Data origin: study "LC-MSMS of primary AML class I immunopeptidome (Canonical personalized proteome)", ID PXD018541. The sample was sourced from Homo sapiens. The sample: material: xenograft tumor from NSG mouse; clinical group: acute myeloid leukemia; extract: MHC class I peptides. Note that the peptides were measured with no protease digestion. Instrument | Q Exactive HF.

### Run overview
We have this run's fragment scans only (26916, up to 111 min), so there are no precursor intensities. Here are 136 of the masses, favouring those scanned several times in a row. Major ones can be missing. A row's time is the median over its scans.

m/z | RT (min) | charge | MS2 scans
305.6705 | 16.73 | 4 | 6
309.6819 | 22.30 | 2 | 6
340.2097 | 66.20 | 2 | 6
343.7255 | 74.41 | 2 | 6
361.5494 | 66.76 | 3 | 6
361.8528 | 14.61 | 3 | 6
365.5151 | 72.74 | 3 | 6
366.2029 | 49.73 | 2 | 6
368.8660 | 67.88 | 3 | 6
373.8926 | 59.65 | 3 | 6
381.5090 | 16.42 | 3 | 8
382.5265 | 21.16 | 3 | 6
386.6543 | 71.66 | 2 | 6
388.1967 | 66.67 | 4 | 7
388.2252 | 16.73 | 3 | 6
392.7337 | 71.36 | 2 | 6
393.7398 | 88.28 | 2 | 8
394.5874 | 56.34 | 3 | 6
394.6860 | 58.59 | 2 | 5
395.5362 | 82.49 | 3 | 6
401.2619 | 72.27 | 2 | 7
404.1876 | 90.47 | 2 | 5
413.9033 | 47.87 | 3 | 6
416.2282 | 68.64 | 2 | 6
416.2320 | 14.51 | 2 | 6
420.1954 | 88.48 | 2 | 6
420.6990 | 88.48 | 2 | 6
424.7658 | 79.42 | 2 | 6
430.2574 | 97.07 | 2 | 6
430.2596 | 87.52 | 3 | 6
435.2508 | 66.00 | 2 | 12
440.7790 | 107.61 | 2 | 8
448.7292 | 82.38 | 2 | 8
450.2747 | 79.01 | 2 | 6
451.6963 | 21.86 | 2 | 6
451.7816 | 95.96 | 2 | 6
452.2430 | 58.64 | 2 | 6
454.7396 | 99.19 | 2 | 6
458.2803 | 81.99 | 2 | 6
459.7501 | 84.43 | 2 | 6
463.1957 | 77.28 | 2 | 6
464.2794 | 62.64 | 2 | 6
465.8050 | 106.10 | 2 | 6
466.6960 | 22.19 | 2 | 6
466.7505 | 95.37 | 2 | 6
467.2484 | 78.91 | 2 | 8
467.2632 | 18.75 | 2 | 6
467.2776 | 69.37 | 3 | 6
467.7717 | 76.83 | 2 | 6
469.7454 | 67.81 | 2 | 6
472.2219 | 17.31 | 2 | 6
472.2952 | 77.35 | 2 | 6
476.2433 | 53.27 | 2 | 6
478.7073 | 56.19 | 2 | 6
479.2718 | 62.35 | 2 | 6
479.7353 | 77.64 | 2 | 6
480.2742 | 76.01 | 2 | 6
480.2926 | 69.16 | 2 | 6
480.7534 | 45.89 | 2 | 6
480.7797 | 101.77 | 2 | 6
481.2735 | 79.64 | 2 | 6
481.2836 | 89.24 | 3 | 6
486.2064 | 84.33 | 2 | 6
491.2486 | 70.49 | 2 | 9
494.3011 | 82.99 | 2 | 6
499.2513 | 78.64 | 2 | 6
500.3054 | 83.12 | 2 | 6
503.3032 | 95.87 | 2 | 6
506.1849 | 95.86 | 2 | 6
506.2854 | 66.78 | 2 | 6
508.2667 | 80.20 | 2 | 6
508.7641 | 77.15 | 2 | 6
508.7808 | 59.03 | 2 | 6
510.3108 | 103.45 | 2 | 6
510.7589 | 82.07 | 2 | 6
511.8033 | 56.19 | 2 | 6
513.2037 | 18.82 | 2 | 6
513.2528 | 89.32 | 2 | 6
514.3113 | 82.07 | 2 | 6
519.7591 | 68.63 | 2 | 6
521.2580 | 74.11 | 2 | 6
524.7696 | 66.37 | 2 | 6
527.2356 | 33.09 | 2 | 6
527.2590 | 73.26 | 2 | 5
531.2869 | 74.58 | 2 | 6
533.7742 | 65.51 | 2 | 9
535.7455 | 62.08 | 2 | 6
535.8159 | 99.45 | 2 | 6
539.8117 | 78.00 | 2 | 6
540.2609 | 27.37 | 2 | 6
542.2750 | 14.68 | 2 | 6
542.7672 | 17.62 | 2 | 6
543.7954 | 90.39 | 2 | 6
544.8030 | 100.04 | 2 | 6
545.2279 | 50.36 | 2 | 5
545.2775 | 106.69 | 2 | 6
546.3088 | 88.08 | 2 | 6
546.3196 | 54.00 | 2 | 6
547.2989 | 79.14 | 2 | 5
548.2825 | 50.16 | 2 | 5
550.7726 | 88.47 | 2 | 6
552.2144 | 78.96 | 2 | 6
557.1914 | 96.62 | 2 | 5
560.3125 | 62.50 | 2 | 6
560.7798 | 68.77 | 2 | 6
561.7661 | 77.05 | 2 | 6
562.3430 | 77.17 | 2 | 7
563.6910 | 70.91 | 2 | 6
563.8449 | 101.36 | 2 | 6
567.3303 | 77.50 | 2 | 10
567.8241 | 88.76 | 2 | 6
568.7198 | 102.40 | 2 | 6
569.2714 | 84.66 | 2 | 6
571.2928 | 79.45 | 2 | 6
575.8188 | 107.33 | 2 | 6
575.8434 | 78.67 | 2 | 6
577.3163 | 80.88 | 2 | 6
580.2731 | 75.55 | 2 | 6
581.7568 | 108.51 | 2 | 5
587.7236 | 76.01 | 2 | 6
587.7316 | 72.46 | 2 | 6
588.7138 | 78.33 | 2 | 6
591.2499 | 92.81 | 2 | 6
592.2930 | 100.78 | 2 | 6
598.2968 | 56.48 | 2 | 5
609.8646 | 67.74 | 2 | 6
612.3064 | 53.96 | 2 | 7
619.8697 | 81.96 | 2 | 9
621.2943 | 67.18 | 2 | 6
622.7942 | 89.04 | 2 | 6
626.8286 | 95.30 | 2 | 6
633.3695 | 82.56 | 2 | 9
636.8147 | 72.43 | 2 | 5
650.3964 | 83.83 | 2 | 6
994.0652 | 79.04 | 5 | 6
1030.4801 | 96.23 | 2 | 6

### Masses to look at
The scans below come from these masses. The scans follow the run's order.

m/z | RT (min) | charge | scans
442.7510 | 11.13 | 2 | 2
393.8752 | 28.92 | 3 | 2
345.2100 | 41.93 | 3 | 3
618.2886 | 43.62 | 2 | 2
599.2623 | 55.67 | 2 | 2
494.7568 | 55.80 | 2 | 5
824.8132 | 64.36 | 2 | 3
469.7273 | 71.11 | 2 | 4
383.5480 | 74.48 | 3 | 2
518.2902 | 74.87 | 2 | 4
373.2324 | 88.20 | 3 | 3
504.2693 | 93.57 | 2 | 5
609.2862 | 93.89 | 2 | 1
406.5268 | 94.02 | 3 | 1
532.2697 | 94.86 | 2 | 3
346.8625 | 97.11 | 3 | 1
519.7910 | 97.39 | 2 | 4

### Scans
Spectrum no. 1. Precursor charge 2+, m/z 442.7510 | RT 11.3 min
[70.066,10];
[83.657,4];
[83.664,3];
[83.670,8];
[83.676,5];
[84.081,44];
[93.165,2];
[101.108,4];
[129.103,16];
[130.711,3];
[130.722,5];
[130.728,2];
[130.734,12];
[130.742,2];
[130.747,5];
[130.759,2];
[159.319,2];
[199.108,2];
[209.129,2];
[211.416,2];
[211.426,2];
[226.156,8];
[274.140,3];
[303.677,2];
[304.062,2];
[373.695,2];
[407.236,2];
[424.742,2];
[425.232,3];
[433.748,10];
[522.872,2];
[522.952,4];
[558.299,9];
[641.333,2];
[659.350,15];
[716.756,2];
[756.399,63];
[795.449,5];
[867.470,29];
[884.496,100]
Candidate sequences:
* KPTGARPSA: 0.98
Peak assignments: 274.140 -> y3; 558.299 -> y6; 659.350 -> y7; 756.399 -> y8; 226.156 -> b2; 795.449 -> b8; 641.333 -> y7-H2O; 209.129 -> b2-NH3; 101.108 -> a1; 433.748 -> p-H2O^2; 884.496 -> p; 70.066 -> imm P; 84.081 -> imm K-NH3

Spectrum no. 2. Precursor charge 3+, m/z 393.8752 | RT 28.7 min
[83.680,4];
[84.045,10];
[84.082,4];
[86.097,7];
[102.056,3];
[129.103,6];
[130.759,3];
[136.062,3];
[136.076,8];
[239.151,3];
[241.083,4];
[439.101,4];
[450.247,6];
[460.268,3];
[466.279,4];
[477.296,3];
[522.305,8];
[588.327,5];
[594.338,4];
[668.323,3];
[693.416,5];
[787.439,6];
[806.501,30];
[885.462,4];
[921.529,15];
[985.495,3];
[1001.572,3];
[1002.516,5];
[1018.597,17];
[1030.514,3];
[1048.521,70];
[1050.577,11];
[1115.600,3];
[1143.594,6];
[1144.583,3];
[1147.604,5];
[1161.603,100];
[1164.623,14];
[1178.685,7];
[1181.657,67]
Candidate sequences:
* EEDRKARYL: 0.99
Peak assignments: 522.305 -> y4; 806.501 -> y6; 921.529 -> y7; 1050.577 -> y8; 885.462 -> b7; 1048.521 -> b8; 241.083 -> b2-H2O; 1030.514 -> b8-H2O; 102.056 -> a1; 84.045 -> imm E-H2O; 84.082 -> imm K-NH3; 86.097 -> imm L/I; 136.076 -> imm Y

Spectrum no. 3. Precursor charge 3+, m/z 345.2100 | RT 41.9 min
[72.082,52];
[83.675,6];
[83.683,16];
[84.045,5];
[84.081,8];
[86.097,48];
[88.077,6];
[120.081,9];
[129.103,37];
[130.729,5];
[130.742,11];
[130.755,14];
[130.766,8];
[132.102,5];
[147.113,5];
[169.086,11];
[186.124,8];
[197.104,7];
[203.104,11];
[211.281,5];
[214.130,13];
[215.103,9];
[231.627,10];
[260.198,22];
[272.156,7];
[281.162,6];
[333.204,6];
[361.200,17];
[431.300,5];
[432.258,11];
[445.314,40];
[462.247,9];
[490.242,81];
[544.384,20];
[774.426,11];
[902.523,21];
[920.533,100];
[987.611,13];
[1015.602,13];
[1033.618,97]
Candidate sequences:
* GRFEVGKKI: 0.99
Peak assignments: 132.102 -> y1; 260.198 -> y2; 445.314 -> y4; 544.384 -> y5; 214.130 -> b2; 361.200 -> b3; 490.242 -> b4; 774.426 -> b7; 902.523 -> b8; 197.104 -> b2-NH3; 333.204 -> a3; 462.247 -> a4; 1033.618 -> p; 186.124 -> GK internal; 72.082 -> imm V; 84.045 -> imm E-H2O; 84.081 -> imm K-NH3; 86.097 -> imm L/I; 120.081 -> imm F

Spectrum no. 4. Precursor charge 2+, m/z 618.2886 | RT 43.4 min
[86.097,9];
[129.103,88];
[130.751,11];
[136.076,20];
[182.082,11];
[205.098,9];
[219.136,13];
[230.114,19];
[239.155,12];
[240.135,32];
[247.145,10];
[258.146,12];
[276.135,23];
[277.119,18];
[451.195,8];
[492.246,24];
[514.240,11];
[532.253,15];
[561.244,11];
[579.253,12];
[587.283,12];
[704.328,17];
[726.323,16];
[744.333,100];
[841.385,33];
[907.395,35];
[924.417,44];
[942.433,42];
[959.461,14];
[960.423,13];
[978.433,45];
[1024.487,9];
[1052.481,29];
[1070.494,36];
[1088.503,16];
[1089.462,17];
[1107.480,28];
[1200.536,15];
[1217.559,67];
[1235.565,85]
Candidate sequences:
* KEAYPDHTQF: 0.99
Peak assignments: 532.253 -> y4; 744.333 -> y6; 907.395 -> y7; 978.433 -> y8; 1107.480 -> y9; 258.146 -> b2; 492.246 -> b4; 704.328 -> b6; 841.385 -> b7; 942.433 -> b8; 1070.494 -> b9; 276.135 -> y2-H2O; 277.119 -> y2-NH3; 514.240 -> y4-H2O; 726.323 -> y6-H2O; 960.423 -> y8-H2O; 1089.462 -> y9-H2O; 240.135 -> b2-H2O; 924.417 -> b8-H2O; 1052.481 -> b9-H2O; 1235.565 -> p; 230.114 -> TQ internal; 451.195 -> PDHT internal; 579.253 -> PDHTQ internal; 136.076 -> imm Y

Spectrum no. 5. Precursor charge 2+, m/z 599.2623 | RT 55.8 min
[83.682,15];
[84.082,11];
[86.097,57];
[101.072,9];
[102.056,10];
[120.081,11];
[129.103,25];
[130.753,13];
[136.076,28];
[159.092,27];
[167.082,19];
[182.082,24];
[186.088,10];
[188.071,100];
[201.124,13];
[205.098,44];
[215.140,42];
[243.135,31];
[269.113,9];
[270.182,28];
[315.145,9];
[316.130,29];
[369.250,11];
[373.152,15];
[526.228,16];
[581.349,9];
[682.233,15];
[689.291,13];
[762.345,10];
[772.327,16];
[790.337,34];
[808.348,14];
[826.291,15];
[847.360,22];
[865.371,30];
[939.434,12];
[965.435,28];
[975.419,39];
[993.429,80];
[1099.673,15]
Candidate sequences:
* EEERYTGQW: 0.99
Peak assignments: 205.098 -> y1; 939.434 -> y7; 808.348 -> b6; 865.371 -> b7; 993.429 -> b8; 315.145 -> y2-H2O; 316.130 -> y2-NH3; 373.152 -> y3-NH3; 526.228 -> b4-H2O; 689.291 -> b5-H2O; 790.337 -> b6-H2O; 847.360 -> b7-H2O; 975.419 -> b8-H2O; 102.056 -> a1; 965.435 -> a8; 186.088 -> GQ internal; 101.072 -> imm Q; 136.076 -> imm Y; 159.092 -> imm W

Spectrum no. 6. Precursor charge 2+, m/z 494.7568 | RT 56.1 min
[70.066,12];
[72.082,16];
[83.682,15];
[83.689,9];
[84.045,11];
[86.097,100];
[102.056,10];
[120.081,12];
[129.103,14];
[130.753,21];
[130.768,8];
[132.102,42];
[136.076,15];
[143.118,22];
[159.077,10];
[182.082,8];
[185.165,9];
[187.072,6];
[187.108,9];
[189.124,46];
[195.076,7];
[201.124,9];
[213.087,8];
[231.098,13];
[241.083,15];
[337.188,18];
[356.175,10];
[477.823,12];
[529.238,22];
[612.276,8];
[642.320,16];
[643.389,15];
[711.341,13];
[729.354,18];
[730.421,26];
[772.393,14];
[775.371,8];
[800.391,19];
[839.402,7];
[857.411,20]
Candidate sequences:
* RENELSAGL: 0.99
Peak assignments: 132.102 -> y1; 189.124 -> y2; 529.238 -> b4; 642.320 -> b5; 729.354 -> b6; 800.391 -> b7; 857.411 -> b8; 711.341 -> b6-H2O; 356.175 -> b6-H2O^2; 839.402 -> b8-H2O; 772.393 -> a7; 159.077 -> SA internal; 201.124 -> LS internal; 84.045 -> imm E-H2O; 86.097 -> imm L/I; 102.056 -> imm E

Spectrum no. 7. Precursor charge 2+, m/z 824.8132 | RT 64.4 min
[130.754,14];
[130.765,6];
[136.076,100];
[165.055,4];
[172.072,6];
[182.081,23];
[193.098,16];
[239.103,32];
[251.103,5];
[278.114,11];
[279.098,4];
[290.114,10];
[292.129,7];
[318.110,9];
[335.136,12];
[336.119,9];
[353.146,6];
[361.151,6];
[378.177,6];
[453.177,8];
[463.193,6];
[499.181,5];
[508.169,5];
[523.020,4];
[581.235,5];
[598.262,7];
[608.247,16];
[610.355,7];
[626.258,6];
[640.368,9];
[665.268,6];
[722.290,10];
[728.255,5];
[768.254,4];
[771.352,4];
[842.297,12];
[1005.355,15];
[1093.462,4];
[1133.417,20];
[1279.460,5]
Candidate sequences:
* GAYGGGYGGYDDYNGY: 0.90
Peak assignments: 182.081 -> y1; 239.103 -> y2; 353.146 -> y3; 292.129 -> b3; 463.193 -> b6; 626.258 -> b7; 1133.417 -> b12; 335.136 -> y3-H2O; 336.119 -> y3-NH3; 499.181 -> y4-NH3; 728.255 -> y6-H2O; 1005.355 -> y9-H2O; 608.247 -> b7-H2O; 665.268 -> b8-H2O; 722.290 -> b9-H2O; 598.262 -> a7; 172.072 -> NG internal; 251.103 -> YD-CO internal; 278.114 -> YN internal; 279.098 -> YD internal; 508.169 -> DDYN internal; 136.076 -> imm Y

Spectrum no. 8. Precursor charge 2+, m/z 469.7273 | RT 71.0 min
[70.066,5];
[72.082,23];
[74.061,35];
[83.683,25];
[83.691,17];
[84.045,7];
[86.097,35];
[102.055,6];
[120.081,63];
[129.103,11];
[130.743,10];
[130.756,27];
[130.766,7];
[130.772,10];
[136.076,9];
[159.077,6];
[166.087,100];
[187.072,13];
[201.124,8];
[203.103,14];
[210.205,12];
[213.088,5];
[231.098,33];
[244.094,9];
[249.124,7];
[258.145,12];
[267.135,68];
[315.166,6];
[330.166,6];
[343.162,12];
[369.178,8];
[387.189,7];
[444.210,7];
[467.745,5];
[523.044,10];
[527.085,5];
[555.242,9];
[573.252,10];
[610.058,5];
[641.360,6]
Candidate sequences:
* TEVGEGVTF: 0.99
Peak assignments: 166.087 -> y1; 267.135 -> y2; 231.098 -> b2; 330.166 -> b3; 387.189 -> b4; 573.252 -> b6; 249.124 -> y2-H2O; 213.088 -> b2-H2O; 369.178 -> b4-H2O; 555.242 -> b6-H2O; 74.061 -> a1; 203.103 -> a2; 159.077 -> GE-CO internal; 187.072 -> GE internal; 201.124 -> VT internal; 244.094 -> GEG internal; 258.145 -> GVT internal; 343.162 -> VGEG internal; 72.082 -> imm V; 84.045 -> imm E-H2O; 102.055 -> imm E; 120.081 -> imm F

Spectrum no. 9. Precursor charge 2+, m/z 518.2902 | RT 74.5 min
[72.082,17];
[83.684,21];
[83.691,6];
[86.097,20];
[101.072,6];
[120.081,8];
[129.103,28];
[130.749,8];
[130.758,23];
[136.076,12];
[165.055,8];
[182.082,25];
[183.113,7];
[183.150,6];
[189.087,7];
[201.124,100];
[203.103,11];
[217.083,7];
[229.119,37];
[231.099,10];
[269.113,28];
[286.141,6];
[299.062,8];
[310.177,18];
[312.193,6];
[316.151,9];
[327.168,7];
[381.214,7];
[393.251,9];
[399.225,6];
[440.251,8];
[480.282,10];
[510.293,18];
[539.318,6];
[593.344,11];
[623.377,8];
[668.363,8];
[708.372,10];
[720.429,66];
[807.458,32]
Candidate sequences:
* DLSPITVKY: 0.99
Peak assignments: 182.082 -> y1; 310.177 -> y2; 510.293 -> y4; 623.377 -> y5; 312.193 -> y5^2; 720.429 -> y6; 807.458 -> y7; 229.119 -> b2; 316.151 -> b3; 201.124 -> a2; 399.225 -> SPIT internal; 72.082 -> imm V; 86.097 -> imm L/I; 136.076 -> imm Y

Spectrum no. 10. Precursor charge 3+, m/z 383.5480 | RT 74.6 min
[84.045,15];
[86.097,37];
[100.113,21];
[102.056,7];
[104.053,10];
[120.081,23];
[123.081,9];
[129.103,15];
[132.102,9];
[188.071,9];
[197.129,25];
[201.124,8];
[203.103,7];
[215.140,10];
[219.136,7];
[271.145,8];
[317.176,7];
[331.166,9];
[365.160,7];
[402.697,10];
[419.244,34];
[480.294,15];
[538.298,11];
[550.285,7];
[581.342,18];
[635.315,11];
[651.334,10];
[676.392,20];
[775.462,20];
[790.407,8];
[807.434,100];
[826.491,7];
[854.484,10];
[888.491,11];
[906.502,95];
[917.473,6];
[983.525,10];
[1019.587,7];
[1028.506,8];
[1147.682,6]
Candidate sequences:
* EIVRTMLRM: 0.99
Peak assignments: 419.244 -> y3; 550.285 -> y4; 651.334 -> y5; 807.434 -> y6; 906.502 -> y7; 1019.587 -> y8; 790.407 -> y6-NH3; 888.491 -> y7-H2O; 480.294 -> b4-H2O; 581.342 -> b5-H2O; 102.056 -> a1; 215.140 -> a2; 84.045 -> imm E-H2O; 86.097 -> imm L/I; 104.053 -> imm M

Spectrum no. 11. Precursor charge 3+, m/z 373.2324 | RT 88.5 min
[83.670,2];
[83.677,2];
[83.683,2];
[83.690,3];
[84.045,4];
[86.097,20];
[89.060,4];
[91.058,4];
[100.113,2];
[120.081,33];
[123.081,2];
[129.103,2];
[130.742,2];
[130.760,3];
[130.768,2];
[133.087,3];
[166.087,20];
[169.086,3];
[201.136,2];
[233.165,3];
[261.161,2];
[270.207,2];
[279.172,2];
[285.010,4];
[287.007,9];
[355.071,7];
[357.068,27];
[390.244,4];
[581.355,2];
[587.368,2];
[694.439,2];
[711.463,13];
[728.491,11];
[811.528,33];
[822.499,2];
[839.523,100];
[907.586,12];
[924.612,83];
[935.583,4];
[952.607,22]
Candidate sequences:
* VRSRVLQLF: 0.90
Peak assignments: 166.087 -> y1; 279.172 -> y2; 711.463 -> b6; 839.523 -> b7; 952.607 -> b8; 261.161 -> y2-H2O; 581.355 -> b5-NH3; 694.439 -> b6-NH3; 822.499 -> b7-NH3; 935.583 -> b8-NH3; 811.528 -> a7; 924.612 -> a8; 84.045 -> imm Q-NH3; 86.097 -> imm L/I; 120.081 -> imm F

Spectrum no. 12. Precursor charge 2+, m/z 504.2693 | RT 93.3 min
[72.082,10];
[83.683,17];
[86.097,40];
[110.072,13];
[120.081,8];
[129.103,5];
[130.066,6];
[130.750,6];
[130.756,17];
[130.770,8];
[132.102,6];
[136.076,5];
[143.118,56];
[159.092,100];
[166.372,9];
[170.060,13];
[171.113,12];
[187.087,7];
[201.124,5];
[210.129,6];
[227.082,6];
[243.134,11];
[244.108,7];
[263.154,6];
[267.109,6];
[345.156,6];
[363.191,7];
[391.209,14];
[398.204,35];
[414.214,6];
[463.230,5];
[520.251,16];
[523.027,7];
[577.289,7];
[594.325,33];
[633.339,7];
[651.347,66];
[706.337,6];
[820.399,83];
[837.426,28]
Candidate sequences:
* GLWGPVHEL: 0.99
Peak assignments: 132.102 -> y1; 398.204 -> y3; 594.325 -> y5; 651.347 -> y6; 837.426 -> y7; 171.113 -> b2; 414.214 -> b4; 243.134 -> y2-H2O; 633.339 -> y6-H2O; 143.118 -> a2; 244.108 -> WG internal; 267.109 -> HE internal; 391.209 -> GPVH internal; 463.230 -> PVHE internal; 72.082 -> imm V; 86.097 -> imm L/I; 110.072 -> imm H; 159.092 -> imm W

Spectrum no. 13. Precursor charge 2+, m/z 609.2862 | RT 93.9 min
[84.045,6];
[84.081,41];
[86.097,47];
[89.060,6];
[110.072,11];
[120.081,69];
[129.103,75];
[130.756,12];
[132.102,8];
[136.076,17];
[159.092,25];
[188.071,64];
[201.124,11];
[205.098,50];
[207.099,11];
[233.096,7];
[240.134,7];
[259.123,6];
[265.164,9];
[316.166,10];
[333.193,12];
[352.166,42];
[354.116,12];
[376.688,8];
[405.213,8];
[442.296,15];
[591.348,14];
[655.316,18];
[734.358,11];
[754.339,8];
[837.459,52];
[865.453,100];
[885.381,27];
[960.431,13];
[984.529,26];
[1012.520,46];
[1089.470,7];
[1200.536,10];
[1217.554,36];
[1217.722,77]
Candidate sequences:
* KEFSDFMKW: 0.99
Peak assignments: 205.098 -> y1; 333.193 -> y2; 960.431 -> y7; 1089.470 -> y8; 405.213 -> b3; 754.339 -> b6; 885.381 -> b7; 316.166 -> y2-NH3; 240.134 -> b2-H2O; 84.045 -> imm E-H2O; 84.081 -> imm K-NH3; 120.081 -> imm F; 159.092 -> imm W

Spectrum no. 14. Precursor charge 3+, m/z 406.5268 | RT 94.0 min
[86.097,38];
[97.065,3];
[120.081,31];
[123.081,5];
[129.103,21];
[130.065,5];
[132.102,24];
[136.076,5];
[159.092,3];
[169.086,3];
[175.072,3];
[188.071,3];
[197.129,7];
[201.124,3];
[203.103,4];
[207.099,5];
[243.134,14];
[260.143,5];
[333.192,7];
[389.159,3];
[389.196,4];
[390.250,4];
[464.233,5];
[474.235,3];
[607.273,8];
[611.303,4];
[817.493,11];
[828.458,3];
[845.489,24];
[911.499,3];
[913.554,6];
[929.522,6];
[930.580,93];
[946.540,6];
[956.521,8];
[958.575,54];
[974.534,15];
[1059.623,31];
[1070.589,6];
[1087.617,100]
Candidate sequences:
* KEFSDFMKW: 0.90
Peak assignments: 333.192 -> y2; 464.233 -> y3; 611.303 -> y4; 607.273 -> b5; 474.235 -> b4-H2O; 120.081 -> imm F; 159.092 -> imm W

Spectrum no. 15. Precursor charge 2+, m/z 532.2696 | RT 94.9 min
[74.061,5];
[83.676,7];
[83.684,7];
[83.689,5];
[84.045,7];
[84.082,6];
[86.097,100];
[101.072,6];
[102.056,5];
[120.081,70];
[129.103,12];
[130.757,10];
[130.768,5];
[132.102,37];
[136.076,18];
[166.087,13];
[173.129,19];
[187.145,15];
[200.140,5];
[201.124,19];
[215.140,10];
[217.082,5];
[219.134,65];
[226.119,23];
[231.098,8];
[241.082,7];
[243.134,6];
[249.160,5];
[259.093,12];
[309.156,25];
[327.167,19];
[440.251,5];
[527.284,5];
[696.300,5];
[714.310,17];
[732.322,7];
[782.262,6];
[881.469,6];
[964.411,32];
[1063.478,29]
Candidate sequences:
* EEFPQTLSL: 0.99
Peak assignments: 132.102 -> y1; 219.134 -> y2; 259.093 -> b2; 732.322 -> b6; 201.124 -> y2-H2O; 241.082 -> b2-H2O; 714.310 -> b6-H2O; 102.056 -> a1; 231.098 -> a2; 187.145 -> TL-CO internal; 215.140 -> TL internal; 226.119 -> PQ internal; 309.156 -> PQT-H2O internal; 327.167 -> PQT internal; 440.251 -> PQTL internal; 527.284 -> PQTLS internal; 74.061 -> imm T; 84.045 -> imm E-H2O; 86.097 -> imm L/I; 101.072 -> imm Q; 120.081 -> imm F

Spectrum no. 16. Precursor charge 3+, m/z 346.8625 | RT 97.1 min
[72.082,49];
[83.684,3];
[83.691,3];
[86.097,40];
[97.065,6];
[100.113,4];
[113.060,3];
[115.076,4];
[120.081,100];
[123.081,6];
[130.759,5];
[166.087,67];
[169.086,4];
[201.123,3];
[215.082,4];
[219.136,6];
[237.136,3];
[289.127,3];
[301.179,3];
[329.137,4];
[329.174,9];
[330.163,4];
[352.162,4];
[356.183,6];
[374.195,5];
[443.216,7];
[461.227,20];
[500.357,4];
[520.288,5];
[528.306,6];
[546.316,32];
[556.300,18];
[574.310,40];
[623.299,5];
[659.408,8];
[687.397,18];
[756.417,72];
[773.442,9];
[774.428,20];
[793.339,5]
Candidate sequences:
* HVHSLLSVF: 0.99
Peak assignments: 166.087 -> y1; 301.179 -> y8^3; 237.136 -> b2; 374.195 -> b3; 461.227 -> b4; 574.310 -> b5; 687.397 -> b6; 774.428 -> b7; 356.183 -> b3-H2O; 443.216 -> b4-H2O; 556.300 -> b5-H2O; 756.417 -> b7-H2O; 546.316 -> a5; 201.123 -> SL internal; 72.082 -> imm V; 86.097 -> imm L/I; 120.081 -> imm F

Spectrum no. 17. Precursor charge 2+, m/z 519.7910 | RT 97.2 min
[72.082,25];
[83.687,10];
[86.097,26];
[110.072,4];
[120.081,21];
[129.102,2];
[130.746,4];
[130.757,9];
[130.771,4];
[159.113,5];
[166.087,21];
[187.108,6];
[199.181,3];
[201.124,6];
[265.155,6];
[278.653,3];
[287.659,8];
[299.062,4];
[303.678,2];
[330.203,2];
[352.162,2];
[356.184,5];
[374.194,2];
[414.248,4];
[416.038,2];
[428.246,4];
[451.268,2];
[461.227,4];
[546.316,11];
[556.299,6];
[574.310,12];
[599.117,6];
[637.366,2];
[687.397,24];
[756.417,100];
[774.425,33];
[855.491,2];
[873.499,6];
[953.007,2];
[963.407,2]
The same neutral mass as scan 16, in a different charge state and at about the same time. The peaks in common include scan 16's b3, b4, b5, b6, b7 and y1.
Candidate sequences:
* HVHSLLSVF: 0.99
Peak assignments: 166.087 -> y1; 265.155 -> y2; 451.268 -> y8^2; 374.194 -> b3; 461.227 -> b4; 574.310 -> b5; 287.659 -> b5^2; 687.397 -> b6; 774.425 -> b7; 873.499 -> b8; 356.184 -> b3-H2O; 556.299 -> b5-H2O; 278.653 -> b5-H2O^2; 756.417 -> b7-H2O; 855.491 -> b8-H2O; 428.246 -> b8-H2O^2; 546.316 -> a5; 159.113 -> SV-CO internal; 187.108 -> SV internal; 201.124 -> SL internal; 72.082 -> imm V; 86.097 -> imm L/I; 110.072 -> imm H; 120.081 -> imm F

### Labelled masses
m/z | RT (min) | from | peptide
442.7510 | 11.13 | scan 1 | KPTGARPSA
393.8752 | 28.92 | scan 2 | EEDRKARYL
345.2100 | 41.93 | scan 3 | GRFEVGKKI
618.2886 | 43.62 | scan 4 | KEAYPDHTQF
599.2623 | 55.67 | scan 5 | EEERYTGQW
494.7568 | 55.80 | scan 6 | RENELSAGL
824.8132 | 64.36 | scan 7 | GAYGGGYGGYDDYNGY
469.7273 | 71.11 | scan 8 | TEVGEGVTF
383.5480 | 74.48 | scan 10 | EIVRTMLRM
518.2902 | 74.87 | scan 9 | DLSPITVKY
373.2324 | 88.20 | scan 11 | VRSRVLQLF
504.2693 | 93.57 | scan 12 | GLWGPVHEL
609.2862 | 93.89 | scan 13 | KEFSDFMKW
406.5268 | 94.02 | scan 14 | KEFSDFMKW
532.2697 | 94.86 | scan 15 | EEFPQTLSL
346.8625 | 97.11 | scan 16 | HVHSLLSVF
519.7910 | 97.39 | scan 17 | HVHSLLSVF